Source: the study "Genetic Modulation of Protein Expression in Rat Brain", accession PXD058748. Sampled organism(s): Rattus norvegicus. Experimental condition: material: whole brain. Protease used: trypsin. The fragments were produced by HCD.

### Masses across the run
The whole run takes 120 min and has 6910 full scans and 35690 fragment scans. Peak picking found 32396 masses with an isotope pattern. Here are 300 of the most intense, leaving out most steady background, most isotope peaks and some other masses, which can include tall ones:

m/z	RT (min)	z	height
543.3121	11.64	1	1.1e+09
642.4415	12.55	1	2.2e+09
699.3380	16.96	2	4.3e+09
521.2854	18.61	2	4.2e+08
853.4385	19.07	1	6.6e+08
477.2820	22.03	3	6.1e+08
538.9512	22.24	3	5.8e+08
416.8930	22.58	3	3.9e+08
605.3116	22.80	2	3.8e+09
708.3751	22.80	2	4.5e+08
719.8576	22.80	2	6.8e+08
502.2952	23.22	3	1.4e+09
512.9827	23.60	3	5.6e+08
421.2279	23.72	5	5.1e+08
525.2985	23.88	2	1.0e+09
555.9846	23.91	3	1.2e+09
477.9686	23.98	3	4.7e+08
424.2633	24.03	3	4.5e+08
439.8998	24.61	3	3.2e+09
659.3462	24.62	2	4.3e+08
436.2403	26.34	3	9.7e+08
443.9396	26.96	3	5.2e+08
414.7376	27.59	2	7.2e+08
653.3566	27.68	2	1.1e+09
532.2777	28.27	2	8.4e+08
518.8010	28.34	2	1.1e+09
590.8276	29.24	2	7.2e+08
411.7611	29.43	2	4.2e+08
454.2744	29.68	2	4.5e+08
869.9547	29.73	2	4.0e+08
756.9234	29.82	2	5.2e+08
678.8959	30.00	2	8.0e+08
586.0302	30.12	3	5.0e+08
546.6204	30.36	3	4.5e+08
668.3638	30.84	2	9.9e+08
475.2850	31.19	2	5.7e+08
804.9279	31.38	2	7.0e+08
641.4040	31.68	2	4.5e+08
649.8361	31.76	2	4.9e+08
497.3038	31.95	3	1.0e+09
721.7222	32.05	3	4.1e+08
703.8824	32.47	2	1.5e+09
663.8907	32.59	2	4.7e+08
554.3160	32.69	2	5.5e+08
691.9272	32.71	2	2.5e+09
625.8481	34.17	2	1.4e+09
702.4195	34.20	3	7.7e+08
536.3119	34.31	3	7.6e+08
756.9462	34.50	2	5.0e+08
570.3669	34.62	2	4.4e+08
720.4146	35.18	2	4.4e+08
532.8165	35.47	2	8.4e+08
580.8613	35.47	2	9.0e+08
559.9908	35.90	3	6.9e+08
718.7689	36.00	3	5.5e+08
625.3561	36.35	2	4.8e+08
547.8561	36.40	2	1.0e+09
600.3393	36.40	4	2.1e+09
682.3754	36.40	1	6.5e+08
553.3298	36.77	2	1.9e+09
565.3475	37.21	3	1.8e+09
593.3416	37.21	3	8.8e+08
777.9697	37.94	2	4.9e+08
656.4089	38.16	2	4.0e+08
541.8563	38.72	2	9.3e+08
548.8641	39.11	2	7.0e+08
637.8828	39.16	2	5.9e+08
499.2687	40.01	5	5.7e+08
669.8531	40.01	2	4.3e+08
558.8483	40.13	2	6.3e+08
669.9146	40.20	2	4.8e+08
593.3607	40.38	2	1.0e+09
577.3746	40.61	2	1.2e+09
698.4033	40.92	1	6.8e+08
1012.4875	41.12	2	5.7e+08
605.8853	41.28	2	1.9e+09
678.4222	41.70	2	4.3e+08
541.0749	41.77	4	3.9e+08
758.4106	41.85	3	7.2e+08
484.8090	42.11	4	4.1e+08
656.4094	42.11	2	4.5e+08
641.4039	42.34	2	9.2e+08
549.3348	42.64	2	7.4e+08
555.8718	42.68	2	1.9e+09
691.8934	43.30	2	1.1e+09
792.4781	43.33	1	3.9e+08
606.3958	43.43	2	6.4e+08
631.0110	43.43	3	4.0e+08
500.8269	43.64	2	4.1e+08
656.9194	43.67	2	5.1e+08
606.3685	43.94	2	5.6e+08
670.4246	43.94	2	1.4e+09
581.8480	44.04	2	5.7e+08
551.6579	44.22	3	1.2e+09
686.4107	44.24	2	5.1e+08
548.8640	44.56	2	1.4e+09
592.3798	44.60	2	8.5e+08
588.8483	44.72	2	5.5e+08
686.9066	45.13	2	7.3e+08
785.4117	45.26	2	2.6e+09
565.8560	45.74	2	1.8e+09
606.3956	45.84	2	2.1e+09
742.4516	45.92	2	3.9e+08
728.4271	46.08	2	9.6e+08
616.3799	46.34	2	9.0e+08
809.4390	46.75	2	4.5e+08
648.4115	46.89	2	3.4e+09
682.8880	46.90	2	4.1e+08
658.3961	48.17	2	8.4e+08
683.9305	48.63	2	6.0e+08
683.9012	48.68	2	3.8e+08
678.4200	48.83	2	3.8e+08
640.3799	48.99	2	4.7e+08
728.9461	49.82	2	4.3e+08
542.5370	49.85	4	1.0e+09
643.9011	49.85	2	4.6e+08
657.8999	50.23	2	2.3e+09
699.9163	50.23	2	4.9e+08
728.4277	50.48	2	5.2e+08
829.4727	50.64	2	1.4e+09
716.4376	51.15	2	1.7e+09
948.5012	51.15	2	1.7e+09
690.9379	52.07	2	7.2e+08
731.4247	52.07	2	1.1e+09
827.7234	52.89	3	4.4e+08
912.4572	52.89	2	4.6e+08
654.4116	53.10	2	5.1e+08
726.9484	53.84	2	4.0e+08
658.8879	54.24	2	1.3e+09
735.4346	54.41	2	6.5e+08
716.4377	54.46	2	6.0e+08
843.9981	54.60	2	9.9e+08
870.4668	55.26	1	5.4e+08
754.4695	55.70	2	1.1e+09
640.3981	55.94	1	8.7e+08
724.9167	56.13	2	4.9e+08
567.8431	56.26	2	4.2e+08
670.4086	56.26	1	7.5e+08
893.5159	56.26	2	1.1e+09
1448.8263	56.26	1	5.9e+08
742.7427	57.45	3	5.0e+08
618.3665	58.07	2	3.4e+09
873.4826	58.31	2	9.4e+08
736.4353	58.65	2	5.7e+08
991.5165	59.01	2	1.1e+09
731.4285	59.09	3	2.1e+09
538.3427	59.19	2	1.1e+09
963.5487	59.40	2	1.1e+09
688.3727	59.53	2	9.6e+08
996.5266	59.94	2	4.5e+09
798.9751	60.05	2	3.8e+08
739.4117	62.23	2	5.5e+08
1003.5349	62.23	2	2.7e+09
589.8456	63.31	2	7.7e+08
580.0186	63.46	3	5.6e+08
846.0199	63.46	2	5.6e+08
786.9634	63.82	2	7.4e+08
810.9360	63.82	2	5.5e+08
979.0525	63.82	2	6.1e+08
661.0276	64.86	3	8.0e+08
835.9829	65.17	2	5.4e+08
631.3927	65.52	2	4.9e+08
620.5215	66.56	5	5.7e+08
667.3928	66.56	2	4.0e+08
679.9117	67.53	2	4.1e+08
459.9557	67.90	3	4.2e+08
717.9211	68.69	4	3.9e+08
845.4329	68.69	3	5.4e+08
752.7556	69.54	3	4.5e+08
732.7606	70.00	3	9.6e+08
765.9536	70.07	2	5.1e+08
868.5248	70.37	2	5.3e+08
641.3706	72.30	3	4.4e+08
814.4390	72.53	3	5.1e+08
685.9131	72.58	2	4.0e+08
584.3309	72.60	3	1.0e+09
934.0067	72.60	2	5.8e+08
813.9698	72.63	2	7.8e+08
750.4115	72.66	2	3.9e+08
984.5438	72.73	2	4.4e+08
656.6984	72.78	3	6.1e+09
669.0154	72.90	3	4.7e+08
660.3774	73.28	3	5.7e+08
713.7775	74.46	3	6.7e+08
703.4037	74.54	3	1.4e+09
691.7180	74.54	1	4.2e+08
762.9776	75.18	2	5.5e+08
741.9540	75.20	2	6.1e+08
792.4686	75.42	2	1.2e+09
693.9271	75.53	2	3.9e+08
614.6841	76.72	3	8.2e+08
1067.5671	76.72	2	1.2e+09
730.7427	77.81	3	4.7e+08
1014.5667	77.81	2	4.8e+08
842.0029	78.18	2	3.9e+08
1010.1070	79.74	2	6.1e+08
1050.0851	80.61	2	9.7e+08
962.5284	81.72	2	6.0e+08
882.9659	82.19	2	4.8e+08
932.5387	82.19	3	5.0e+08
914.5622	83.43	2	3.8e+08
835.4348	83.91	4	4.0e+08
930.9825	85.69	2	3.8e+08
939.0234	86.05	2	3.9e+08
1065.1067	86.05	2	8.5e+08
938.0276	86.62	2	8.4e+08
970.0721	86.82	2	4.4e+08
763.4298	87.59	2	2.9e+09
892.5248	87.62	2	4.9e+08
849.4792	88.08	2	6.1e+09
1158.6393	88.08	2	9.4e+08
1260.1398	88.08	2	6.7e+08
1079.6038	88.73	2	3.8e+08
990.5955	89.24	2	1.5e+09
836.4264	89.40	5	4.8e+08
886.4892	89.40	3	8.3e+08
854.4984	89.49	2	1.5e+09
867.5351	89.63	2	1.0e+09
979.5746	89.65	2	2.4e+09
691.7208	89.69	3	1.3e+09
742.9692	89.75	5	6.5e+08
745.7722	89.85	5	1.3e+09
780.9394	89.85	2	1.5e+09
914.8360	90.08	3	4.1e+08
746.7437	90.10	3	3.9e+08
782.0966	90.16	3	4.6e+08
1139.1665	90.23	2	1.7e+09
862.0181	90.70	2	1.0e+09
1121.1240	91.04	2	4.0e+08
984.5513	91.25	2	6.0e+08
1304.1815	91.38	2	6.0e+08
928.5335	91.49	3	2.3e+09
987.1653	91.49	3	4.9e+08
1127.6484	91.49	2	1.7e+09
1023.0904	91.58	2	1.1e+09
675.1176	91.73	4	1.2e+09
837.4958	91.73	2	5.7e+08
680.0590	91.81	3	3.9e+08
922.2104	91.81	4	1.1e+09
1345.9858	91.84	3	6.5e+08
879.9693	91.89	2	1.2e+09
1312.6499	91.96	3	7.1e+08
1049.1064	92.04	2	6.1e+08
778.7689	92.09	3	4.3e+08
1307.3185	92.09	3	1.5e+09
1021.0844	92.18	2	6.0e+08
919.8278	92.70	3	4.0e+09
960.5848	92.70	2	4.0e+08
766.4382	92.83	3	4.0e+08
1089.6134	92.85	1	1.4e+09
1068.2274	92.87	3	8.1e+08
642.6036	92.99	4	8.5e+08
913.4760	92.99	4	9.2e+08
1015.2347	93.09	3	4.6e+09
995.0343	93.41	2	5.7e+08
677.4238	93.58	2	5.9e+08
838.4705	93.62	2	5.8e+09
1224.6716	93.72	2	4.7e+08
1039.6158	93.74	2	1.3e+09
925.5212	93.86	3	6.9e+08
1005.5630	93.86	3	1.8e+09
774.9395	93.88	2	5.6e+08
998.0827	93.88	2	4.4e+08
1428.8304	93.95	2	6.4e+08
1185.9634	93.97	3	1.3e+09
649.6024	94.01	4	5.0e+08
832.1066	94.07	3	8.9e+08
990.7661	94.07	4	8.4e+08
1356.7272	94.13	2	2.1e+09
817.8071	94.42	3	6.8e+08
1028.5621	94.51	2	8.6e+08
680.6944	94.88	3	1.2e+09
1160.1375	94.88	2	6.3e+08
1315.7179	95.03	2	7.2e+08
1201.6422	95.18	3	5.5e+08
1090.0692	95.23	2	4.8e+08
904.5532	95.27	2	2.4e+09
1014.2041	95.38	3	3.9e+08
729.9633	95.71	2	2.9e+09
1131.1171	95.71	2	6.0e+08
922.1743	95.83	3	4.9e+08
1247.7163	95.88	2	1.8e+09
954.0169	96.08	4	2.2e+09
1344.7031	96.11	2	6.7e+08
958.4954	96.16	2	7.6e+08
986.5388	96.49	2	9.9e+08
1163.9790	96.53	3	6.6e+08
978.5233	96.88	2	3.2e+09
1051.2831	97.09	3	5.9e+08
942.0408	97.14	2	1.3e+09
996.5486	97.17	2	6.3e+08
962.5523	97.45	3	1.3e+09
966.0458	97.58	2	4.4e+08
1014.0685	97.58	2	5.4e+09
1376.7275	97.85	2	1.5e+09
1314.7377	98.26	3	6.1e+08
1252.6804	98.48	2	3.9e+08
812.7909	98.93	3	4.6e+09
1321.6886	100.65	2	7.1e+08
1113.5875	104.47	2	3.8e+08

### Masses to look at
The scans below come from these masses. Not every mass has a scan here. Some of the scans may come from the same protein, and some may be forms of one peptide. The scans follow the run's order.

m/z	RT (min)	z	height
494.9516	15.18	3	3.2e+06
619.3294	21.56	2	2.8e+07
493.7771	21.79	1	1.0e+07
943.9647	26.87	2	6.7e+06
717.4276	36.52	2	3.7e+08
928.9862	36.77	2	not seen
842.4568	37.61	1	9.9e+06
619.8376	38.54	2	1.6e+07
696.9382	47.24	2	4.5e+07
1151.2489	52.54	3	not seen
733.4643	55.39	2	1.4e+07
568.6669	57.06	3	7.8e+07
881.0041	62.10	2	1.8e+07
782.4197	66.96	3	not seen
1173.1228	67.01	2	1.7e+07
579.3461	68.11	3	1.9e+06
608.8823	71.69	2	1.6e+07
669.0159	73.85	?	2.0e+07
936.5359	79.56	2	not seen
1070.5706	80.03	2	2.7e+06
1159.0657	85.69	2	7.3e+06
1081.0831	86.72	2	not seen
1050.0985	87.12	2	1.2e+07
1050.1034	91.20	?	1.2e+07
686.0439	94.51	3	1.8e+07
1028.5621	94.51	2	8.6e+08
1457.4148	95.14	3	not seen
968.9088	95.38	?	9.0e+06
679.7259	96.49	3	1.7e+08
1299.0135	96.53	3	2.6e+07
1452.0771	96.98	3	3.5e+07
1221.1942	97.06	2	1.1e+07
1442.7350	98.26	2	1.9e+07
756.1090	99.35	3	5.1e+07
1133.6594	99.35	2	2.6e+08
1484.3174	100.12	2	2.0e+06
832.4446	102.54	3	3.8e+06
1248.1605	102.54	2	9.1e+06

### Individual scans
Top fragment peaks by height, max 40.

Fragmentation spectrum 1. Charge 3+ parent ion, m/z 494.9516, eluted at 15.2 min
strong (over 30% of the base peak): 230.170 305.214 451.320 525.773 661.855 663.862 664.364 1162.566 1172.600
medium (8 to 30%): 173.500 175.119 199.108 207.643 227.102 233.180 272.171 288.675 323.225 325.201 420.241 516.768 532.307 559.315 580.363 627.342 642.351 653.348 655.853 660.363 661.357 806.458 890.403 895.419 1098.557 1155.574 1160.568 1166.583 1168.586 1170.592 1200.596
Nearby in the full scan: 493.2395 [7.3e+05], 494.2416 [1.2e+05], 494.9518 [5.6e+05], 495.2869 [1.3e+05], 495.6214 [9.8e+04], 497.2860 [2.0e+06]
Proposed sequence: [TMTpro]-DRTPEEK[TMTpro]
Confidence: near certain
Other candidates: n/a
Protein: Microtubule-associated protein 1A (Map1a, P34926)
Labelled peaks:
- 288.675: b2(2+)
- 305.214: cleaved tag
- 420.241: b1
- 451.320: y1
- 516.768: b6(2+)
- 532.307: y6(2+)
- 559.315: b2-NH3
- 580.363: y2
- 660.363: b3-NH3
- 806.458: y4

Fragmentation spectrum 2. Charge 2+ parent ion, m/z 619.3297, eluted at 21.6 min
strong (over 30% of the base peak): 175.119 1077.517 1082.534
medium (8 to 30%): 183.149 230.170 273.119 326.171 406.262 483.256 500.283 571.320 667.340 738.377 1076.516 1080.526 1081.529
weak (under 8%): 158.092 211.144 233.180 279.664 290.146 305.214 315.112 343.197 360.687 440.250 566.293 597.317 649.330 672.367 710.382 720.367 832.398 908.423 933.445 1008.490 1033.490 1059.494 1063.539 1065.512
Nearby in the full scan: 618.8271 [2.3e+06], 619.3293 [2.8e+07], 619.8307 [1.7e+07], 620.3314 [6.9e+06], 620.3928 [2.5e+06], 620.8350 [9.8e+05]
Proposed sequence: [TMTpro]-TC[Carbamidomethyl]TAPLDR
Confidence: near certain
Other candidates: n/a
Protein: Solute carrier family 25 member 25 (Slc25a25, A0A8I6AFK8)
Labelled peaks:
- 158.092: y1-NH3
- 175.119: y1
- 183.149: int PL-CO
- 211.144: int PL
- 273.119: y2-NH3
- 290.146: y2
- 305.214: cleaved tag
- 326.171: int PLD
- 406.262: b1
- 483.256: y4-NH3
- 500.283: y4
- 566.293: b2
- 571.320: y5
- 649.330: b3-H2O
- 667.340: b3
- 672.367: y6
- 710.382: a4
- 720.367: b4-H2O
- 738.377: b4
- 832.398: y7
- 1063.539: b7

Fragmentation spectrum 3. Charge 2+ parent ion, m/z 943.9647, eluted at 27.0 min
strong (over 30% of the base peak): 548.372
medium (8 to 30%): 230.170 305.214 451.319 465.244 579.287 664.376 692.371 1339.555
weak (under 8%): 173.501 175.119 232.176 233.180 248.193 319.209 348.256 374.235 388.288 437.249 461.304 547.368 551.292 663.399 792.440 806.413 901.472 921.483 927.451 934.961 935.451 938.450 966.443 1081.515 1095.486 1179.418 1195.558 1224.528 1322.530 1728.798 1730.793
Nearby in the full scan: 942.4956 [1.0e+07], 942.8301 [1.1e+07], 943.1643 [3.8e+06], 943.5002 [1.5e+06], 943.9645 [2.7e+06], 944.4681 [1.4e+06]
Proposed sequence: [TMTpro]-C[Carbamidomethyl]NINC[Carbamidomethyl]EEDPK[TMTpro]
Confidence: near certain
Other candidates: n/a
Protein: Alpha-N-acetylgalactosaminidase (Naga, Q66H12)
Labelled peaks:
- 305.214: cleaved tag
- 437.249: a1
- 451.319: y1
- 465.244: b1
- 548.372: y2
- 551.292: a2
- 579.287: b2
- 663.399: y3
- 664.376: a3
- 692.371: b3
- 792.440: y4
- 806.413: b4
- 921.483: y5
- 934.961: prec-H2O(2+)
- 935.451: prec-NH3(2+)
- 938.450: a5
- 966.443: b5
- 1081.515: y6
- 1095.486: b6
- 1195.558: y7
- 1224.528: b7
- 1322.530: b8-NH3
- 1339.555: b8

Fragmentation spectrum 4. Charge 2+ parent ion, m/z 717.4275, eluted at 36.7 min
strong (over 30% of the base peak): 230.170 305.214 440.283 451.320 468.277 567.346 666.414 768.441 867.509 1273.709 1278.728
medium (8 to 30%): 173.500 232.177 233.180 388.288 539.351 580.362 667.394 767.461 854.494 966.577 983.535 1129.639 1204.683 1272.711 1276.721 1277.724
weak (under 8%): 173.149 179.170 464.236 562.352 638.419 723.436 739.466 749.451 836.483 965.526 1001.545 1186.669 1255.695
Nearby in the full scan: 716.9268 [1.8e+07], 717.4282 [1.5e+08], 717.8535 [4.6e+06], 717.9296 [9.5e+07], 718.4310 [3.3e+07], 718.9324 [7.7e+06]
Proposed sequence: [TMTpro]-YVVTSEK[TMTpro]
Confidence: near certain
Other candidates: n/a
Protein: Microtubule-associated protein 1A (Map1a, P34926)
Labelled peaks:
- 305.214: cleaved tag
- 440.283: a1
- 451.320: y1
- 468.277: b1
- 539.351: a2
- 562.352: y2-H2O
- 567.346: b2
- 580.362: y2
- 638.419: a3
- 666.414: b3
- 667.394: y3
- 739.466: a4
- 749.451: b4-H2O
- 767.461: b4
- 768.441: y4
- 836.483: b5-H2O
- 854.494: b5
- 867.509: y5
- 965.526: b6-H2O
- 966.577: y6
- 983.535: b6

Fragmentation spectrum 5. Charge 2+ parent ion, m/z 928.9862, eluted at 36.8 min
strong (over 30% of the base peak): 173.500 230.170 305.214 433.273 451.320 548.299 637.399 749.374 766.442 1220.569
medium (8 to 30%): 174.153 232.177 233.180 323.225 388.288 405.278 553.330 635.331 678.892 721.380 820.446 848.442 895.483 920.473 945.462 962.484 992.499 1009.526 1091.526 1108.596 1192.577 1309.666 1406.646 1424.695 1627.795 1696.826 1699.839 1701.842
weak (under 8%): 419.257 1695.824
Proposed sequence: [TMTpro]-QDSNVNEEWK[TMTpro]
Confidence: near certain
Other candidates: n/a
Protein: Phosphoinositide 3-kinase regulatory subunit 4 (Pik3r4, P0C0R5)
Labelled peaks:
- 305.214: cleaved tag
- 405.278: a1
- 433.273: b1
- 451.320: y1
- 548.299: b2
- 635.331: b3
- 637.399: y2
- 721.380: a4
- 749.374: b4
- 766.442: y3
- 820.446: a5
- 848.442: b5
- 895.483: y4
- 920.473: prec-NH3(2+)
- 945.462: b6-NH3
- 962.484: b6
- 992.499: y5-NH3
- 1009.526: y5
- 1091.526: b7
- 1108.596: y6
- 1192.577: a8
- 1220.569: b8
- 1309.666: y8
- 1406.646: b9
- 1424.695: y9

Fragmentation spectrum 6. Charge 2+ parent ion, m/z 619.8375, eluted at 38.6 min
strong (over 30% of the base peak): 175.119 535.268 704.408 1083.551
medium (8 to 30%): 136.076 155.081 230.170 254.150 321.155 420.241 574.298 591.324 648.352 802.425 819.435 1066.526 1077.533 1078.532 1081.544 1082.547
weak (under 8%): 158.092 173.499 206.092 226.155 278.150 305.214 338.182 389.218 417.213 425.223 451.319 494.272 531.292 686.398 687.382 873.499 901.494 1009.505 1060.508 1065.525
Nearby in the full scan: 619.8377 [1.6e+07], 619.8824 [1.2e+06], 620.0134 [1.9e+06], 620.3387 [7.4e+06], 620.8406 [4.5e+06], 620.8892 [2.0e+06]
Proposed sequence: [TMTpro]-DDLPGVYR
Confidence: near certain
Other candidates: n/a
Protein: SKI3 subunit of superkiller complex (Skic3, D3ZL50)
Labelled peaks:
- 136.076: imm. Y
- 155.081: int PG
- 158.092: y1-NH3
- 175.119: y1
- 254.150: int PGV
- 305.214: cleaved tag
- 321.155: y2-NH3
- 338.182: y2
- 417.213: int PGVY
- 420.241: b1
- 494.272: y4
- 535.268: b2
- 574.298: y5-NH3
- 591.324: y5
- 648.352: b3
- 687.382: y6-NH3
- 704.408: y6
- 802.425: b5
- 819.435: y7
- 873.499: a6
- 901.494: b6

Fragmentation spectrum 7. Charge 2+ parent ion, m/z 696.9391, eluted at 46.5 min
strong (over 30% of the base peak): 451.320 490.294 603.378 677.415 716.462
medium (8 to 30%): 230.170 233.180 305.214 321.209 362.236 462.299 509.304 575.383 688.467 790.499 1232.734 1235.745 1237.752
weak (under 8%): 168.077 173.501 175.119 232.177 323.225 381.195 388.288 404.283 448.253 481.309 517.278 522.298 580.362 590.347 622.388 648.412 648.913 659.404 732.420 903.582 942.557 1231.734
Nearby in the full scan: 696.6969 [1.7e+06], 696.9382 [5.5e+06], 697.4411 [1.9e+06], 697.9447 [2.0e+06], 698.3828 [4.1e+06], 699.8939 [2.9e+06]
Proposed sequence: [TMTpro]-GQILPEK[TMTpro]
Confidence: near certain
Other candidates: n/a
Protein: Microtubule-associated protein 1A (Map1a, P34926)
Labelled peaks:
- 305.214: cleaved tag
- 362.236: b1
- 451.320: y1
- 462.299: a2
- 490.294: b2
- 575.383: a3
- 580.362: y2
- 603.378: b3
- 659.404: y3-H2O
- 677.415: y3
- 688.467: a4
- 716.462: b4
- 790.499: y4
- 903.582: y5
- 942.557: b6

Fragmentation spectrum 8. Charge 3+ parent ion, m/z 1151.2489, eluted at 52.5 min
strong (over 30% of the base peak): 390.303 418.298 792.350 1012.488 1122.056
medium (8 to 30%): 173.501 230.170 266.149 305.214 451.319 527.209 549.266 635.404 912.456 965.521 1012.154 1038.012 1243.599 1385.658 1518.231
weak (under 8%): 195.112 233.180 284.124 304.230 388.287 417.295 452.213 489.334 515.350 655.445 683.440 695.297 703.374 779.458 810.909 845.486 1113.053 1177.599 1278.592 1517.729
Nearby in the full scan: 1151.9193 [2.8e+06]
Proposed sequence: [TMTpro]-LPPAPADGADPAPVEESEARPDGEGSPSK[TMTpro]
Confidence: very likely
Other candidates: n/a
Protein: Breakpoint cluster region protein (Bcr, F1LXF1)
Labelled peaks:
- 195.112: int PP
- 266.149: int PPA
- 284.124: int PAD
- 305.214: cleaved tag
- 390.303: a1
- 418.298: b1
- 451.319: y1
- 452.213: int PAPAD
- 515.350: b2
- 527.209: int PADGAD
- 549.266: int PPAPAD
- 635.404: y3
- 655.445: a4
- 683.440: b4
- 779.458: y5
- 810.909: y13(2+)
- 965.521: y7
- 1012.154: y28(3+)
- 1012.488: y28(3+) iso1
- 1038.012: y17(2+)
- 1113.053: y19-H2O(2+)
- 1122.056: y19(2+)
- 1177.599: y9
- 1243.599: y22(2+)
- 1517.729: y28(2+)
- 1518.231: y28(2+) iso1

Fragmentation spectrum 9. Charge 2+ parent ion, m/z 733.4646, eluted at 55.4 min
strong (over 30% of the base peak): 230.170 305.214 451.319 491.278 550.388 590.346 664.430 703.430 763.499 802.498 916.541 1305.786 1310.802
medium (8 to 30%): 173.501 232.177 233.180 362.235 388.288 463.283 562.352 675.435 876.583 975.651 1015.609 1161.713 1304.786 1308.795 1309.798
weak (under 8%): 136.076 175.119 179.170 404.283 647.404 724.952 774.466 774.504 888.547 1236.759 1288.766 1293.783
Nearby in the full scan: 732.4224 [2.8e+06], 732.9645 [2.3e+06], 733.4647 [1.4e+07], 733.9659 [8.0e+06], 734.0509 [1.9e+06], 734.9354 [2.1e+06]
Proposed sequence: [TMTpro]-GLDLVNVK[TMTpro]
Confidence: near certain
Other candidates: n/a
Protein: Probable ATP-dependent RNA helicase DDX59 (Ddx59, Q66HG7)
Labelled peaks:
- 305.214: cleaved tag
- 362.235: b1
- 451.319: y1
- 550.388: y2
- 562.352: a3
- 590.346: b3
- 647.404: y3-NH3
- 664.430: y3
- 675.435: a4
- 703.430: b4
- 724.952: prec-NH3(2+)
- 763.499: y4
- 774.504: a5
- 802.498: b5
- 876.583: y5
- 888.547: a6
- 916.541: b6
- 1015.609: b7

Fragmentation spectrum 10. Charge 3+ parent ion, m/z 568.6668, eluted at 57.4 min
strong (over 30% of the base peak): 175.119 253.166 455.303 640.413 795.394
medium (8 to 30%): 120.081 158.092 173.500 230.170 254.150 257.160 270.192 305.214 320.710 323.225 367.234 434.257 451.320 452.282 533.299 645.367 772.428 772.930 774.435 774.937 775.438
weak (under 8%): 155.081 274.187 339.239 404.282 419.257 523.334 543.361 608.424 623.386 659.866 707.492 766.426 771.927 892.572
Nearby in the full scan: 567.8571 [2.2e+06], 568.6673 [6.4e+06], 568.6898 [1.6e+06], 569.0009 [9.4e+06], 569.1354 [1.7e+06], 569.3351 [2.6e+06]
Proposed sequence: [TMTpro]-NNFDLRPGVIVR
Confidence: near certain
Other candidates: n/a
Protein: S-adenosylmethionine synthase isoform type-2 (Mat2a, P18298)
Labelled peaks:
- 120.081: imm. F
- 155.081: int PG
- 158.092: y1-NH3
- 175.119: y1
- 254.150: int PGV
- 257.160: y2-NH3
- 270.192: int LR
- 274.187: y2
- 305.214: cleaved tag
- 320.710: y6(2+)
- 367.234: int PGVI
- 419.257: b1
- 455.303: y8(2+)
- 533.299: b2
- 543.361: y5
- 623.386: y6-NH3
- 640.413: y6
- 795.394: b4
- 892.572: y8-NH3

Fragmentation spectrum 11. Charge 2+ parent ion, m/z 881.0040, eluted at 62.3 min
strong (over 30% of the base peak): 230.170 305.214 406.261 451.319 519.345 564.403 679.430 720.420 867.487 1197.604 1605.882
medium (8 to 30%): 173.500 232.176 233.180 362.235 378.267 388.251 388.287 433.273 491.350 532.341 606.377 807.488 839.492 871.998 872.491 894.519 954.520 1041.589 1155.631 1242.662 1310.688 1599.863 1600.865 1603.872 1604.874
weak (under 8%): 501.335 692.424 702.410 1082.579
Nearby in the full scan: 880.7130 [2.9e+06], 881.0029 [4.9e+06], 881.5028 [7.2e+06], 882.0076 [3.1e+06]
Proposed sequence: [TMTpro]-TISNFSQDIK[TMTpro]
Confidence: near certain
Other candidates: n/a
Protein: Plastin 1 (Pls1, A0A0G2QC04)
Labelled peaks:
- 305.214: cleaved tag
- 378.267: a1
- 406.261: b1
- 451.319: y1
- 491.350: a2
- 501.335: b2-H2O
- 519.345: b2
- 564.403: y2
- 606.377: b3
- 679.430: y3
- 692.424: a4
- 702.410: b4-H2O
- 720.420: b4
- 807.488: y4
- 839.492: a5
- 867.487: b5
- 871.998: prec-H2O(2+)
- 872.491: prec-NH3(2+)
- 894.519: y5
- 954.520: b6
- 1041.589: y6
- 1082.579: b7
- 1155.631: y7
- 1197.604: b8
- 1242.662: y8
- 1310.688: b9

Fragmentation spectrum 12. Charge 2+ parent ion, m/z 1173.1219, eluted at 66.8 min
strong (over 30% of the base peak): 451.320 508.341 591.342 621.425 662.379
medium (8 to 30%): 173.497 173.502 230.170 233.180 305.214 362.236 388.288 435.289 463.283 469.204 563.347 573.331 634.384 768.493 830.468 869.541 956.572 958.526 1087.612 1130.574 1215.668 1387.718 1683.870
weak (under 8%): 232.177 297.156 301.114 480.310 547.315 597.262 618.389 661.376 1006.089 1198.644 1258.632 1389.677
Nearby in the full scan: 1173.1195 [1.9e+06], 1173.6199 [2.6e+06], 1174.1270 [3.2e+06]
Proposed sequence: [TMTpro]-GTQAPAQGDQMSTFLGK[TMTpro]
Confidence: near certain
Other candidates: n/a
Protein: Solute carrier family 25 member 25 (Slc25a25, A0A8I6AFK8)
Labelled peaks:
- 297.156: int QAP
- 301.114: int QGD
- 305.214: cleaved tag
- 362.236: b1
- 435.289: a2
- 451.320: y1
- 463.283: b2
- 469.204: int PAQGD
- 508.341: y2
- 563.347: a3
- 573.331: b3-H2O
- 591.342: b3
- 597.262: int PAQGDQ
- 621.425: y3
- 634.384: a4
- 662.379: b4
- 768.493: y4
- 830.468: b6
- 869.541: y5
- 956.572: y6
- 958.526: b7
- 1087.612: y7
- 1130.574: b9
- 1198.644: y8-NH3
- 1215.668: y8
- 1258.632: b10
- 1387.718: y10
- 1389.677: b11
- 1683.870: y13

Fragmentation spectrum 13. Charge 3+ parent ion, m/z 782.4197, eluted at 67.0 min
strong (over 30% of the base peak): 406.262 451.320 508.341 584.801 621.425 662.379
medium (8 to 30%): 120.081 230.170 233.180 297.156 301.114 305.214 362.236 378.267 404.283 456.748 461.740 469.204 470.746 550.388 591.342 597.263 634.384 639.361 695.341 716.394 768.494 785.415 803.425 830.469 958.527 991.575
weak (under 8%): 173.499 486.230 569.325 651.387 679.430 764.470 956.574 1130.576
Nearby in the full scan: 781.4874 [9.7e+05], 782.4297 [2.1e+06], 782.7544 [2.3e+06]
Same neutral mass as scan 12, in a different charge state and at about the same time. Recurring here: that scan's b6, b7, b9, y1, y2, y3, y4 and y6.
Proposed sequence: [TMTpro]-GTQAPAQGDQMSTFLGK[TMTpro]
Confidence: near certain
Other candidates: n/a
Protein: Solute carrier family 25 member 25 (Slc25a25, A0A8I6AFK8)
Labelled peaks:
- 120.081: imm. F
- 297.156: int QAP
- 301.114: int QGD
- 305.214: cleaved tag
- 362.236: b1
- 451.320: y1
- 469.204: int PAQGD
- 508.341: y2
- 591.342: b3
- 597.263: int PAQGDQ
- 621.425: y3
- 634.384: a4
- 662.379: b4
- 768.494: y4
- 830.469: b6
- 956.574: y6
- 958.527: b7
- 1130.576: b9

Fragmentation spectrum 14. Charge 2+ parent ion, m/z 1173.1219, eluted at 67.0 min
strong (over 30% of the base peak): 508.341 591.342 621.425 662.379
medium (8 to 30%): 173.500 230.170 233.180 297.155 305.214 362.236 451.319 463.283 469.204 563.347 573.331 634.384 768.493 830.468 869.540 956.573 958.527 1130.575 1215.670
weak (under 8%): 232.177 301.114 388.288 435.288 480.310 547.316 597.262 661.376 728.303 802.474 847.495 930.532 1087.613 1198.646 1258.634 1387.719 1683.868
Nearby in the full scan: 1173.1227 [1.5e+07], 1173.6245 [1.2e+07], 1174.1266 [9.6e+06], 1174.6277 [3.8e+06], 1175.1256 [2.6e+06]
Same precursor as scan 12 and at about the same time. Recurring here: that scan's y3, y4, y5, y6, y7, y8, y10 and y13.
Proposed sequence: [TMTpro]-GTQAPAQGDQMSTFLGK[TMTpro]
Confidence: near certain
Other candidates: n/a
Protein: Solute carrier family 25 member 25 (Slc25a25, A0A8I6AFK8)
Labelled peaks:
- 297.155: int QAP
- 301.114: int QGD
- 305.214: cleaved tag
- 362.236: b1
- 435.288: a2
- 451.319: y1
- 463.283: b2
- 469.204: int PAQGD
- 508.341: y2
- 563.347: a3
- 573.331: b3-H2O
- 591.342: b3
- 597.262: int PAQGDQ
- 621.425: y3
- 634.384: a4
- 662.379: b4
- 768.493: y4
- 802.474: a6
- 830.468: b6
- 869.540: y5
- 930.532: a7
- 956.573: y6
- 958.527: b7
- 1087.613: y7
- 1130.575: b9
- 1198.646: y8-NH3
- 1215.670: y8
- 1258.634: b10
- 1387.719: y10
- 1683.868: y13

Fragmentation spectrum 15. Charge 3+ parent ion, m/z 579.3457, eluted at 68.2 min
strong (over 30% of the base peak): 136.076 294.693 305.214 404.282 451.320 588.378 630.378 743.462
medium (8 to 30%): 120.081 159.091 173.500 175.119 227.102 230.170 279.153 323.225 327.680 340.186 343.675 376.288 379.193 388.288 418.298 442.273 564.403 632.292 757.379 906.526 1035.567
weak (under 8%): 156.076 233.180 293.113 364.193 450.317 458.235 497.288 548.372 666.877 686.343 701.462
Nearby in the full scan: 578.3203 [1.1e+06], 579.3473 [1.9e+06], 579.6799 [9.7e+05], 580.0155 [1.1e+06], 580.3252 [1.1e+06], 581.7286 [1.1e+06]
Proposed sequence: [TMTpro]-VPELYEIHK[TMTpro]
Confidence: near certain
Other candidates: n/a
Protein: Breakpoint cluster region protein (Bcr, F1LXF1)
Labelled peaks:
- 136.076: imm. Y
- 227.102: int PE
- 293.113: int YE
- 294.693: y2(2+)
- 305.214: cleaved tag
- 340.186: int PEL
- 376.288: a1
- 404.282: b1
- 451.320: y1
- 497.288: y5(2+)
- 588.378: y2
- 630.378: b3
- 632.292: int PELYE
- 666.877: y8(2+)
- 701.462: y3
- 743.462: b4
- 906.526: b5
- 1035.567: b6

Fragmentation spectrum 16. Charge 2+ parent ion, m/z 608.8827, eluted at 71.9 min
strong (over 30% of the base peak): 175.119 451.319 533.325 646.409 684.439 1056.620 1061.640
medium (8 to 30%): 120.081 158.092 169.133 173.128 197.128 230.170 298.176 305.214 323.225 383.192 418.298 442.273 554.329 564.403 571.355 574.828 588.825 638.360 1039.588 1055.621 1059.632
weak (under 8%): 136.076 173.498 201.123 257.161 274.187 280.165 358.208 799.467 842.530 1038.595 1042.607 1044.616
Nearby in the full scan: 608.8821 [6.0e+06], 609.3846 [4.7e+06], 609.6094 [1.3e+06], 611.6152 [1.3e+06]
Proposed sequence: [TMTpro]-LDLPVTVR
Confidence: near certain
Other candidates: n/a
Protein: Rho guanine nucleotide exchange factor 2 (Arhgef2, Q5FVC2)
Labelled peaks:
- 158.092: y1-NH3
- 169.133: int PV-CO
- 173.128: int VT-CO
- 175.119: y1
- 197.128: int PV
- 201.123: int VT
- 257.161: y2-NH3
- 274.187: y2
- 280.165: int PVT-H2O
- 298.176: int PVT
- 305.214: cleaved tag
- 358.208: y3-NH3
- 418.298: b1
- 533.325: b2
- 554.329: y5-NH3
- 571.355: y5
- 646.409: b3
- 684.439: y6
- 799.467: y7
- 842.530: b5

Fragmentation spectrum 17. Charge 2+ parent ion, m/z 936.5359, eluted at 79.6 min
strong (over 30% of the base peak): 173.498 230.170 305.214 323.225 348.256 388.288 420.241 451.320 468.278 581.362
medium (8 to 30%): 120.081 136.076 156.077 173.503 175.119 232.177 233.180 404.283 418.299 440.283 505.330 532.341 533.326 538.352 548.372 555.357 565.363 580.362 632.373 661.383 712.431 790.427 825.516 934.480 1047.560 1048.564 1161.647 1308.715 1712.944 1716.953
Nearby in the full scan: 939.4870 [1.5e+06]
Proposed sequence: [TMTpro]-DLQESGLIFNK[TMTpro]
Confidence: near certain
Other candidates: n/a
Protein: Surfeit 6 (Surf6, Q5BJZ4)
Labelled peaks:
- 120.081: imm. F
- 305.214: cleaved tag
- 420.241: b1
- 451.320: y1
- 505.330: a2
- 533.326: b2
- 565.363: y2
- 661.383: b3
- 712.431: y3
- 790.427: b4
- 825.516: y4
- 934.480: b6
- 1047.560: b7

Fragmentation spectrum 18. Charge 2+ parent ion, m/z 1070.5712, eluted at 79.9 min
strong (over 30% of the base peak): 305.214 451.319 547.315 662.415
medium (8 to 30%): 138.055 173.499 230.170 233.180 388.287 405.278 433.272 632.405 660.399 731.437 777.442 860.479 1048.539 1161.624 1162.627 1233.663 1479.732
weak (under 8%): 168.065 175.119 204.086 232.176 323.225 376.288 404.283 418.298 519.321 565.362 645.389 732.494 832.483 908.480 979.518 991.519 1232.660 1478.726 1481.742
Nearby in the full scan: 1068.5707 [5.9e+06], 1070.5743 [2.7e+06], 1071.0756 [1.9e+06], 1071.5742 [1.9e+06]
Proposed sequence: [TMTpro]-QNLAEMGLAMDPNK[TMTpro]
Confidence: near certain
Other candidates: n/a
Protein: Nucleolar protein 16 (Nop16, Q1RP77)
Labelled peaks:
- 305.214: cleaved tag
- 405.278: a1
- 433.272: b1
- 451.319: y1
- 519.321: a2
- 547.315: b2
- 565.362: y2
- 632.405: a3
- 645.389: y3-NH3
- 660.399: b3
- 662.415: y3
- 731.437: b4
- 777.442: y4
- 832.483: a5
- 860.479: b5
- 908.480: y5
- 979.518: y6
- 991.519: b6
- 1048.539: b7
- 1161.624: b8
- 1232.660: b9
- 1478.726: b11

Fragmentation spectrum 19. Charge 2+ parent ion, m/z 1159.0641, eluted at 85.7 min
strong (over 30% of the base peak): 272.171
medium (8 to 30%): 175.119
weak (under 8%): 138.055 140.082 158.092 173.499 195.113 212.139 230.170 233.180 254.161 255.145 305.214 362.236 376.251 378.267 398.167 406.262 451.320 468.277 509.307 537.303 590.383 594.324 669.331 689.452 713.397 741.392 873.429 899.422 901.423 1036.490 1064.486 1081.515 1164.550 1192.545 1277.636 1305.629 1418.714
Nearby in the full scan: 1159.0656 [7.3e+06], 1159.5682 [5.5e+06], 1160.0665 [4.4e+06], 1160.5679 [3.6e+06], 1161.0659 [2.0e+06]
Proposed sequence: [TMTpro]-TMGFC[Carbamidomethyl]YQILTEPNADPR
Confidence: near certain
Other candidates: n/a
Protein: Importin 7 (Predicted), isoform CRA_c (Ipo7, A6I801)
Labelled peaks:
- 158.092: y1-NH3
- 175.119: y1
- 254.161: y2-H2O
- 255.145: y2-NH3
- 272.171: y2
- 305.214: cleaved tag
- 378.267: a1
- 398.167: int PNAD
- 406.262: b1
- 509.307: a2
- 537.303: b2
- 594.324: b3
- 669.331: y6
- 713.397: a4
- 741.392: b4
- 873.429: a5
- 899.422: y8
- 901.423: b5
- 1036.490: a6
- 1064.486: b6
- 1164.550: a7
- 1192.545: b7
- 1277.636: a8
- 1305.629: b8
- 1418.714: b9

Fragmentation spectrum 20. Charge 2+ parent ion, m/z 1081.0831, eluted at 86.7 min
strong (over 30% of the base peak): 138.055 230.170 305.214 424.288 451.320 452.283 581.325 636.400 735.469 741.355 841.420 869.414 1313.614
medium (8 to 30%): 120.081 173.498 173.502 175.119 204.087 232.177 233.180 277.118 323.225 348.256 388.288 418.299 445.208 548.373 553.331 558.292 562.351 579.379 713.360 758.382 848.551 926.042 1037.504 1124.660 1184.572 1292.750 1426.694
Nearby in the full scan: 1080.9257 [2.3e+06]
Proposed sequence: [TMTpro]-FEC[Carbamidomethyl]QPAFELVGQK[TMTpro]
Confidence: near certain
Other candidates: n/a
Protein: CUB and Sushi multiple domains 2 (Csmd2, A0ABK0LJ80)
Labelled peaks:
- 120.081: imm. F
- 277.118: int FE
- 305.214: cleaved tag
- 424.288: a1
- 445.208: int PAFE
- 451.320: y1
- 452.283: b1
- 553.331: a2
- 558.292: int PAFEL
- 562.351: y2-NH3
- 579.379: y2
- 581.325: b2
- 636.400: y3
- 713.360: a3
- 735.469: y4
- 741.355: b3
- 841.420: a4
- 848.551: y5
- 869.414: b4
- 1037.504: b6
- 1124.660: y7
- 1184.572: b7
- 1292.750: y9
- 1313.614: b8
- 1426.694: b9

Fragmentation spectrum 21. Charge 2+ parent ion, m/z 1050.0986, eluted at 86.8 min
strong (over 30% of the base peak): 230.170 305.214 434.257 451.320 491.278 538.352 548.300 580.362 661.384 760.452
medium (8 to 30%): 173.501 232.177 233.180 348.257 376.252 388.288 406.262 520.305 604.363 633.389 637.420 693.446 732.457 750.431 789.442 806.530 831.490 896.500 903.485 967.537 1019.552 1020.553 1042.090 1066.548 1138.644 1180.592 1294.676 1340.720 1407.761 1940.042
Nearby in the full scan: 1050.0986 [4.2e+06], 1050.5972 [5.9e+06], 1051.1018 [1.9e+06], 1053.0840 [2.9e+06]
Proposed sequence: [TMTpro]-ENLQNYNLLLEK[TMTpro]
Confidence: near certain
Other candidates: n/a
Protein: SKI3 subunit of superkiller complex (Skic3, D3ZL50)
Labelled peaks:
- 305.214: cleaved tag
- 406.262: a1
- 434.257: b1
- 451.320: y1
- 520.305: a2
- 548.300: b2
- 580.362: y2
- 633.389: a3
- 661.384: b3
- 693.446: y3
- 789.442: b4
- 806.530: y4
- 903.485: b5
- 1066.548: b6
- 1180.592: b7
Further peaks fit a co-eluting peptide: [TMTpro]-ADIGVAMGIAGSDVSK[TMTpro] (2+), giving b2 491.278, y2 538.352, b3 604.363, y3 637.420, b5 760.452, b6 831.490, y6 896.500, y7 967.537, b8 1019.552

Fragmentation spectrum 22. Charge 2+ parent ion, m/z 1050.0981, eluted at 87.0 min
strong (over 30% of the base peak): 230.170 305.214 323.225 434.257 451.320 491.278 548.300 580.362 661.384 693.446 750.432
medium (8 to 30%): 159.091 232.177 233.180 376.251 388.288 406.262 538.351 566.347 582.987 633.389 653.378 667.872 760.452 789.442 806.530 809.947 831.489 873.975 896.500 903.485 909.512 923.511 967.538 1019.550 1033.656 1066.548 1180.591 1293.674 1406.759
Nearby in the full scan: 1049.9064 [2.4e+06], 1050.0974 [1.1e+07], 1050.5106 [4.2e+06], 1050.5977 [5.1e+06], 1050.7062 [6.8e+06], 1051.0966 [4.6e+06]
The same precursor as scan 21 and at about the same time. Shared peaks include scan 21's b4, b5, b6, b7, y1, y2, y3 and y4.
Proposed sequence: [TMTpro]-ENLQNYNLLLEK[TMTpro]
Confidence: near certain
Other candidates: n/a
Protein: SKI3 subunit of superkiller complex (Skic3, D3ZL50)
Labelled peaks:
- 305.214: cleaved tag
- 406.262: a1
- 434.257: b1
- 451.320: y1
- 548.300: b2
- 580.362: y2
- 633.389: a3
- 661.384: b3
- 693.446: y3
- 789.442: b4
- 806.530: y4
- 903.485: b5
- 1033.656: y6
- 1066.548: b6
- 1180.591: b7
- 1293.674: b8
- 1406.759: b9
Further peaks fit a co-eluting peptide: [TMTpro]-ADIGVAMGIAGSDVSK[TMTpro] (2+), giving b2 491.278, y2 538.351, b5 760.452, b6 831.489, y6 896.500, y7 967.538, b8 1019.550

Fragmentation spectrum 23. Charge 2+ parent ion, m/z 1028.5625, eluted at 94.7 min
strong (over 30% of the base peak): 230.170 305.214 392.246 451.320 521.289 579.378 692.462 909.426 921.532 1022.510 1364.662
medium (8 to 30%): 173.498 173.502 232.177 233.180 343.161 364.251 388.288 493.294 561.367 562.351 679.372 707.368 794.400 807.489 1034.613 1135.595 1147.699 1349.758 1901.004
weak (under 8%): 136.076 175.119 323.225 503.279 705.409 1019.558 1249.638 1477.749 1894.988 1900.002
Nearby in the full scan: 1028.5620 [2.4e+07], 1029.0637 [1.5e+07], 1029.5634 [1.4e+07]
Proposed sequence: [TMTpro]-SEWSDLLNDLQK[TMTpro]
Confidence: near certain
Other candidates: n/a
Protein: ATP-dependent 6-phosphofructokinase, muscle type (Pfkm, P47858)
Labelled peaks:
- 305.214: cleaved tag
- 343.161: int LND
- 364.251: a1
- 392.246: b1
- 451.320: y1
- 493.294: a2
- 503.279: b2-H2O
- 521.289: b2
- 561.367: y2-H2O
- 562.351: y2-NH3
- 579.378: y2
- 679.372: a3
- 692.462: y3
- 707.368: b3
- 794.400: b4
- 807.489: y4
- 909.426: b5
- 921.532: y5
- 1019.558: prec-H2O(2+)
- 1022.510: b6
- 1034.613: y6
- 1135.595: b7
- 1147.699: y7
- 1249.638: b8
- 1349.758: y9
- 1364.662: b9
- 1477.749: b10

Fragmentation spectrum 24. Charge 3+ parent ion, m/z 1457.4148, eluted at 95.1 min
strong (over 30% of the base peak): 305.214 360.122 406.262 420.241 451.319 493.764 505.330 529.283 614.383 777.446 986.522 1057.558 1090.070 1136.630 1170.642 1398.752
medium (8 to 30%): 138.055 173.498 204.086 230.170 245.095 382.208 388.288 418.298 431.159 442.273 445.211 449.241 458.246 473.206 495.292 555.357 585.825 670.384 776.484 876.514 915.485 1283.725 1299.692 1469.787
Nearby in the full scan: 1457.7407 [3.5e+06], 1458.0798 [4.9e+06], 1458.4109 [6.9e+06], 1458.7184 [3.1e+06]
Proposed sequence: [TMTpro]-HLDSSAAAIIDAPM[Oxidation]DIPGLNLSQQEYYPYVYYK[TMTpro]
Confidence: near certain
Other candidates: n/a
Protein: V-type proton ATPase subunit C 1 (Atp6v1c1, Q5FVI6)
Labelled peaks:
- 245.095: int PM[Oxidation]
- 305.214: cleaved tag
- 360.122: int PM[Oxidation]D
- 382.208: int PGLN
- 431.159: int DAPM[Oxidation]
- 442.273: b1
- 449.241: b6-H2O(2+)
- 451.319: y1
- 458.246: b6(2+)
- 473.206: int PM[Oxidation]DI
- 493.764: b7(2+)
- 495.292: int PGLNL
- 529.283: b8(2+)
- 555.357: b2
- 585.825: b9(2+)
- 614.383: y2
- 670.384: b3
- 777.446: y3
- 876.514: y4
- 915.485: b6
- 986.522: b7
- 1057.558: b8
- 1136.630: y6
- 1170.642: b9
- 1283.725: b10
- 1299.692: y7
- 1398.752: b11
- 1469.787: b12

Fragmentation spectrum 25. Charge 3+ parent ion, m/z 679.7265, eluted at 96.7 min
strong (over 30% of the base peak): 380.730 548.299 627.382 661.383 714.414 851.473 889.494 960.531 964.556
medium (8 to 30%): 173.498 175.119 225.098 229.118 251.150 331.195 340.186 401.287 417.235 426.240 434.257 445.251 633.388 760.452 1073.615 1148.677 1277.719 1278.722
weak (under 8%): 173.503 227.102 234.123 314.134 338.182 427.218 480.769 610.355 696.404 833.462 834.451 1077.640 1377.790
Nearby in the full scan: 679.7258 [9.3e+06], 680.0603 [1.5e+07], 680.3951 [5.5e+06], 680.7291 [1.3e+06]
Proposed sequence: [TMTpro]-ENIVEAIIHSPELIR
Confidence: near certain
Other candidates: n/a
Protein: Importin 7 (Predicted), isoform CRA_c (Ipo7, A6I801)
Labelled peaks:
- 175.119: y1
- 225.098: int HS
- 227.102: int PE
- 229.118: int VE
- 251.150: int IH
- 314.134: int SPE
- 338.182: int IHS
- 340.186: int PEL
- 401.287: y3
- 417.235: y7-H2O(2+)
- 426.240: y7(2+)
- 427.218: int SPEL
- 434.257: b1
- 548.299: b2
- 610.355: y5-NH3
- 627.382: y5
- 633.388: a3
- 661.383: b3
- 696.404: y6-H2O
- 714.414: y6
- 760.452: b4
- 833.462: y7-H2O
- 834.451: y7-NH3
- 851.473: y7
- 889.494: b5
- 960.531: b6
- 964.556: y8
- 1073.615: b7
- 1077.640: y9
- 1148.677: y10
- 1277.719: y11
- 1278.722: y11 iso1

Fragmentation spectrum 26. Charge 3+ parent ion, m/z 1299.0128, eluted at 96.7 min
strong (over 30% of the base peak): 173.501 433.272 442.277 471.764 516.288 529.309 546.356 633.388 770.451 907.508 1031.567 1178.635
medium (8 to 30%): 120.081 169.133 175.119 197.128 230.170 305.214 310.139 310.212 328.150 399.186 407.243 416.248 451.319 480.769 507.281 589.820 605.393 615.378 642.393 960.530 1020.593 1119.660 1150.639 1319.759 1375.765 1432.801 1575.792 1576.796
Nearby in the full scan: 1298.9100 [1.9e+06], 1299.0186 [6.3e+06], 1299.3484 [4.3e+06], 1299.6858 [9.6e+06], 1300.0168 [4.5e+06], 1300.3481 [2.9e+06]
Proposed sequence: [TMTpro]-QLSPTEAFPVLVGDMDNSGSLNAQVIHQLSPGLR
Confidence: very likely
Other candidates: n/a
Protein: Mitochondrial import receptor subunit TOM40 homolog (Tomm40, Q75Q40)
Labelled peaks:
- 120.081: imm. F
- 169.133: int PV-CO
- 175.119: y1
- 197.128: int PV
- 305.214: cleaved tag
- 310.139: int PTE-H2O
- 310.212: int PVL
- 328.150: int PTE
- 399.186: int PTEA
- 433.272: b1
- 442.277: y4
- 529.309: y5
- 546.356: b2
- 605.393: a3
- 615.378: b3-H2O
- 633.388: b3
- 642.393: y6
- 770.451: y7
- 907.508: y8
- 960.530: b6
- 1020.593: y9
- 1031.567: b7
- 1119.660: y10
- 1150.639: a8
- 1178.635: b8
- 1432.801: y13

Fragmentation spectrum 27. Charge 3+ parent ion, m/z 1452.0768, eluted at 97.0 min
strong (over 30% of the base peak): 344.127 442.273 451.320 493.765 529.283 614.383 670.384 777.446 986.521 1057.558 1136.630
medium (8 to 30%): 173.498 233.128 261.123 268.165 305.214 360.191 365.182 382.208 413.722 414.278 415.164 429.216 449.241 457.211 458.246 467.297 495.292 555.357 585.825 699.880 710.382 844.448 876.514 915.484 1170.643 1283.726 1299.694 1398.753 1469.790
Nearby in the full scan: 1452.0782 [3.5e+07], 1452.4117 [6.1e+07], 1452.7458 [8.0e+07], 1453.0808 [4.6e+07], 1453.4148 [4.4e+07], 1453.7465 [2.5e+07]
Compared with scan 24, the neutral mass is about 16.01 Da lighter. Shared peaks include scan 24's b11, b12, y1, y2, y3, y4, y6 and y7.
Proposed sequence: [TMTpro]-HLDSSAAAIIDAPMDIPGLNLSQQEYYPYVYYK[TMTpro]
Confidence: near certain
Other candidates: n/a
Protein: V-type proton ATPase subunit C 1 (Atp6v1c1, Q5FVI6)
Labelled peaks:
- 233.128: int YP-CO
- 261.123: int YP
- 268.165: int IPG
- 305.214: cleaved tag
- 344.127: int PMD
- 360.191: int PYV
- 382.208: int PGLN
- 413.722: b5-H2O(2+)
- 414.278: a1
- 415.164: int DAPM
- 442.273: b1
- 449.241: b6-H2O(2+)
- 451.320: y1
- 457.211: int PMDI
- 458.246: b6(2+)
- 493.765: b7(2+)
- 495.292: int PGLNL
- 529.283: b8(2+)
- 555.357: b2
- 585.825: b9(2+)
- 614.383: y2
- 670.384: b3
- 699.880: b11(2+)
- 777.446: y3
- 844.448: b5
- 876.514: y4
- 915.484: b6
- 986.521: b7
- 1057.558: b8
- 1136.630: y6
- 1170.643: b9
- 1283.726: b10
- 1299.694: y7
- 1398.753: b11
- 1469.790: b12

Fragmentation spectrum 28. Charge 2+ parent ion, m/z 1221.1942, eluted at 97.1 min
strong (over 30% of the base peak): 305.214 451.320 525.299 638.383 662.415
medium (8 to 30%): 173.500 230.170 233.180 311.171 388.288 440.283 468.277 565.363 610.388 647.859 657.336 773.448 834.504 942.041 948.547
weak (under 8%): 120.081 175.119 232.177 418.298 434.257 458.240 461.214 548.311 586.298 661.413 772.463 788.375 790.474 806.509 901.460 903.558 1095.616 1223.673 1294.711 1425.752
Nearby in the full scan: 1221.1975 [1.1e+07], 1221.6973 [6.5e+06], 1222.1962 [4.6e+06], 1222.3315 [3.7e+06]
Proposed sequence: [TMTpro]-YGLPVNFQAMLLQPNK[TMTpro]
Confidence: near certain
Other candidates: n/a
Protein: V-type proton ATPase subunit C 1 (Atp6v1c1, Q5FVI6)
Labelled peaks:
- 120.081: imm. F
- 305.214: cleaved tag
- 311.171: int PVN
- 440.283: a1
- 451.320: y1
- 458.240: int PVNF
- 461.214: int NFQA
- 468.277: b1
- 525.299: b2
- 565.363: y2
- 586.298: int PVNFQ
- 610.388: a3
- 638.383: b3
- 657.336: int PVNFQA
- 662.415: y3
- 772.463: y4-H2O
- 773.448: y4-NH3
- 790.474: y4
- 806.509: a5
- 834.504: b5
- 903.558: y5
- 948.547: b6
- 1095.616: b7
- 1223.673: b8
- 1294.711: b9
- 1425.752: b10

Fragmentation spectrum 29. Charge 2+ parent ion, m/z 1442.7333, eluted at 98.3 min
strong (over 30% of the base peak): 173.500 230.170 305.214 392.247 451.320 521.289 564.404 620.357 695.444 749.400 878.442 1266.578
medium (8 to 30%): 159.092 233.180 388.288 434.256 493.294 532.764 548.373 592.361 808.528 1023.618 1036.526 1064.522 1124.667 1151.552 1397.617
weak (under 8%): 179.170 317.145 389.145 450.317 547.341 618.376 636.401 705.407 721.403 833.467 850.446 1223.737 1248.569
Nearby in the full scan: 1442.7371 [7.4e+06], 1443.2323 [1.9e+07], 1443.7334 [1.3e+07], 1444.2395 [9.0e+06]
Proposed sequence: [TMTpro]-SEVEEWSDMYTVTSQLMLK[TMTpro]
Confidence: near certain
Other candidates: n/a
Protein: Cell adhesion molecule 1 (Cadm1, Q6AYP5)
Labelled peaks:
- 159.092: imm. W
- 305.214: cleaved tag
- 317.145: int TSQ
- 389.145: int WSD
- 392.247: b1
- 451.320: y1
- 493.294: a2
- 521.289: b2
- 564.404: y2
- 592.361: a3
- 620.357: b3
- 695.444: y3
- 721.403: a4
- 749.400: b4
- 808.528: y4
- 850.446: a5
- 878.442: b5
- 1023.618: y6
- 1036.526: a6
- 1064.522: b6
- 1124.667: y7
- 1151.552: b7
- 1223.737: y8
- 1248.569: b8-H2O
- 1266.578: b8
- 1397.617: b9

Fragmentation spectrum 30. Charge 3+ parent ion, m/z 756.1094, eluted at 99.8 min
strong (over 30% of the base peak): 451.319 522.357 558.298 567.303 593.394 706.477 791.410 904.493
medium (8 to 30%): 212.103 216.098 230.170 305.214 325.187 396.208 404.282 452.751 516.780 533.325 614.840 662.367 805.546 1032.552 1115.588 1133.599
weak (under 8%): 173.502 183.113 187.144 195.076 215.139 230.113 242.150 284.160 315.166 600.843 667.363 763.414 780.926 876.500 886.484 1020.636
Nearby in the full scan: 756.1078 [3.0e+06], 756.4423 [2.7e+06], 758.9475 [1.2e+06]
Proposed sequence: [TMTpro]-VEEEIQTLSQVLAAK[TMTpro]
Confidence: near certain
Other candidates: n/a
Protein: Tumor protein D52 (Tpd52, A0ABK0LBP7)
Labelled peaks:
- 187.144: int TL-CO
- 212.103: int QT-H2O
- 215.139: int TL
- 216.098: int SQ
- 230.113: int QT
- 242.150: int IQ
- 305.214: cleaved tag
- 315.166: int SQV
- 404.282: b1
- 451.319: y1
- 522.357: y2
- 533.325: b2
- 593.394: y3
- 662.367: b3
- 706.477: y4
- 763.414: a4
- 791.410: b4
- 805.546: y5
- 876.500: a5
- 886.484: b5-H2O
- 904.493: b5
- 1020.636: y7
- 1032.552: b6
- 1115.588: b7-H2O
- 1133.599: b7

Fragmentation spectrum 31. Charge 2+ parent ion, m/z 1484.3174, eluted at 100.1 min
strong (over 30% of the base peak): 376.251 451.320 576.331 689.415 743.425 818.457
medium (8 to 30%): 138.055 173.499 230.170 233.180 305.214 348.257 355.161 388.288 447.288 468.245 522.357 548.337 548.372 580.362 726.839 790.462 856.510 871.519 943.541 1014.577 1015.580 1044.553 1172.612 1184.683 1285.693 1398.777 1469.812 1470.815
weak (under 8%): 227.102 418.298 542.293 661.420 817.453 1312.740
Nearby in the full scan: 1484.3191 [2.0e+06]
Proposed sequence: [TMTpro]-AAELEPEQLLAWQGLASLYEK[TMTpro]
Confidence: near certain
Other candidates: n/a
Protein: SKI3 subunit of superkiller complex (Skic3, D3ZL50)
Labelled peaks:
- 227.102: int EP
- 305.214: cleaved tag
- 348.257: a1
- 355.161: int PEQ
- 376.251: b1
- 447.288: b2
- 451.320: y1
- 468.245: int PEQL
- 548.337: a3
- 576.331: b3
- 580.362: y2
- 661.420: a4
- 689.415: b4
- 743.425: y3
- 790.462: a5
- 818.457: b5
- 856.510: y4
- 943.541: y5
- 1014.577: y6
- 1015.580: y6 iso1
- 1044.553: b7
- 1172.612: b8
- 1184.683: y8
- 1285.693: b9
- 1312.740: y9
- 1398.777: b10
- 1469.812: b11
- 1470.815: b11 iso1

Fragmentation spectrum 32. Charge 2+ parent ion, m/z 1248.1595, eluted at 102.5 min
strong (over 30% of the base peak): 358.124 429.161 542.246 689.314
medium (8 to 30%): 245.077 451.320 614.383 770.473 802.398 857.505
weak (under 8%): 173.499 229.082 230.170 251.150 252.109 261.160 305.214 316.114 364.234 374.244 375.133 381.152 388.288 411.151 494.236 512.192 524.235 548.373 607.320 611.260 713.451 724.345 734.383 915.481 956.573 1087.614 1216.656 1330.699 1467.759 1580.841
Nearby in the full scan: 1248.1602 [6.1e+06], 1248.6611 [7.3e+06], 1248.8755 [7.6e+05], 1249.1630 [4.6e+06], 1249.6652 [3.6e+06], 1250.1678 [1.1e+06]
Proposed sequence: [Acetyl]-ADEALFLLLHNEMVSGVYK[TMTpro]
Confidence: near certain
Other candidates: n/a
Protein: Trafficking protein particle complex subunit 6B (Trappc6b, D3ZES2)
Labelled peaks:
- 229.082: b2
- 245.077: int DE
- 251.150: int LH
- 252.109: int HN
- 261.160: int LF
- 305.214: cleaved tag
- 316.114: int DEA
- 358.124: b3
- 364.234: int LLH
- 374.244: int LFL
- 375.133: int NEM
- 381.152: int HNE
- 411.151: b4-H2O
- 429.161: b4
- 451.320: y1
- 494.236: int LHNE
- 512.192: int HNEM
- 524.235: b5-H2O
- 542.246: b5
- 614.383: y2
- 689.314: b6
- 713.451: y3
- 734.383: y10(2+)
- 770.473: y4
- 802.398: b7
- 857.505: y5
- 915.481: b8
- 956.573: y6
- 1087.614: y7
- 1216.656: y8
- 1330.699: y9
- 1467.759: y10
- 1580.841: y11

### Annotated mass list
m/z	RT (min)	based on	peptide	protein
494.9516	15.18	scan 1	[TMTpro]-DRTPEEK[TMTpro]	Map1a
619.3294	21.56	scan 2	[TMTpro]-TC[Carbamidomethyl]TAPLDR	Slc25a25
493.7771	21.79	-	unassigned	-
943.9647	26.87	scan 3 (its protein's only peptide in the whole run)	[TMTpro]-C[Carbamidomethyl]NINC[Carbamidomethyl]EEDPK[TMTpro]	Naga (rests on one peptide)
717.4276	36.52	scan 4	[TMTpro]-YVVTSEK[TMTpro]	Map1a
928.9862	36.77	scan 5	[TMTpro]-QDSNVNEEWK[TMTpro]	Pik3r4
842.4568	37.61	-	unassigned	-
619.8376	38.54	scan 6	[TMTpro]-DDLPGVYR	Skic3
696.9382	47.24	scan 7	[TMTpro]-GQILPEK[TMTpro]	Map1a
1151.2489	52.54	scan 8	[TMTpro]-LPPAPADGADPAPVEESEARPDGEGSPSK[TMTpro]	Bcr
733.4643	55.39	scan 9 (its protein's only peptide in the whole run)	[TMTpro]-GLDLVNVK[TMTpro]	Ddx59 (rests on one peptide)
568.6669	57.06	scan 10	[TMTpro]-NNFDLRPGVIVR	Mat2a
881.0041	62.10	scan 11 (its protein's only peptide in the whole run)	[TMTpro]-TISNFSQDIK[TMTpro]	Pls1 (rests on one peptide)
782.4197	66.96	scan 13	[TMTpro]-GTQAPAQGDQMSTFLGK[TMTpro]	Slc25a25
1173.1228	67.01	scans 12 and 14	[TMTpro]-GTQAPAQGDQMSTFLGK[TMTpro]	Slc25a25
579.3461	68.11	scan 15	[TMTpro]-VPELYEIHK[TMTpro]	Bcr
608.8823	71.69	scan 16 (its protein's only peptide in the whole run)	[TMTpro]-LDLPVTVR	Arhgef2 (rests on one peptide)
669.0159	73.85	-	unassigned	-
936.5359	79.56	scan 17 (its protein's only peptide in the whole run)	[TMTpro]-DLQESGLIFNK[TMTpro]	Surf6 (rests on one peptide)
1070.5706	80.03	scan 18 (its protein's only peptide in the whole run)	[TMTpro]-QNLAEMGLAMDPNK[TMTpro]	Nop16 (rests on one peptide)
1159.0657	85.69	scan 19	[TMTpro]-TMGFC[Carbamidomethyl]YQILTEPNADPR	Ipo7
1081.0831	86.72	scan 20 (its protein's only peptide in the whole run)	[TMTpro]-FEC[Carbamidomethyl]QPAFELVGQK[TMTpro]	Csmd2 (rests on one peptide)
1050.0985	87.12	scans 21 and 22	[TMTpro]-ENLQNYNLLLEK[TMTpro]	Skic3
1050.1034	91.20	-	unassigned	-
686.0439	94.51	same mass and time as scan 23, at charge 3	[TMTpro]-SEWSDLLNDLQK[TMTpro]	Pfkm
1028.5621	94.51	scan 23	[TMTpro]-SEWSDLLNDLQK[TMTpro]	Pfkm
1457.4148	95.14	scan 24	[TMTpro]-HLDSSAAAIIDAPM[Oxidation]DIPGLNLSQQEYYPYVYYK[TMTpro]	Atp6v1c1
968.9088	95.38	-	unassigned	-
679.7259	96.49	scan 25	[TMTpro]-ENIVEAIIHSPELIR	Ipo7
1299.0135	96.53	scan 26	[TMTpro]-QLSPTEAFPVLVGDMDNSGSLNAQVIHQLSPGLR	Tomm40
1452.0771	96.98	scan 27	[TMTpro]-HLDSSAAAIIDAPMDIPGLNLSQQEYYPYVYYK[TMTpro]	Atp6v1c1
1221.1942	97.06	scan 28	[TMTpro]-YGLPVNFQAMLLQPNK[TMTpro]	Atp6v1c1
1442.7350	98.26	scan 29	[TMTpro]-SEVEEWSDMYTVTSQLMLK[TMTpro]	Cadm1
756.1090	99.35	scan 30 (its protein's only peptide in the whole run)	[TMTpro]-VEEEIQTLSQVLAAK[TMTpro]	Tpd52 (rests on one peptide)
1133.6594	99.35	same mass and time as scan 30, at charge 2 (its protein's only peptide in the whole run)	[TMTpro]-VEEEIQTLSQVLAAK[TMTpro]	Tpd52 (rests on one peptide)
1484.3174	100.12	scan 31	[TMTpro]-AAELEPEQLLAWQGLASLYEK[TMTpro]	Skic3
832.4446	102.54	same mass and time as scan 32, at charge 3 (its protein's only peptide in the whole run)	[Acetyl]-ADEALFLLLHNEMVSGVYK[TMTpro]	Trappc6b (rests on one peptide)
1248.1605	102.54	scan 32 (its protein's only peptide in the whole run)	[Acetyl]-ADEALFLLLHNEMVSGVYK[TMTpro]	Trappc6b (rests on one peptide)

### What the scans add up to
- Scans 1, 4 and 7: 3 peptides of Microtubule-associated protein 1A (Map1a, P34926). These scans cover residues 942-948, 1339-1345 and 1458-1464 of its 2774 residues.
- Scans 2, 12, 13 and 14: 2 peptides of Solute carrier family 25 member 25 (Slc25a25, A0A8I6AFK8). These scans cover residues 31-47 and 234-241 of its 501 residues.
- Scans 6, 21, 22 and 31: 3 peptides of SKI3 subunit of superkiller complex (Skic3, D3ZL50). These scans cover residues 66-86, 94-101 and 1314-1325 of its 1563 residues.
- Scans 8 and 15: 2 peptides of Breakpoint cluster region protein (Bcr, F1LXF1). These scans cover residues 97-125 and 549-557 of its 1270 residues.
- Scans 19 and 25: 2 peptides of Importin 7 (Predicted), isoform CRA_c (Ipo7, A6I801). These scans cover residues 93-107 and 411-427 of its 1038 residues.
- Scans 24, 27 and 28: 2 peptides of V-type proton ATPase subunit C 1 (Atp6v1c1, Q5FVI6). These scans cover residues 310-325 and 341-373 of its 382 residues.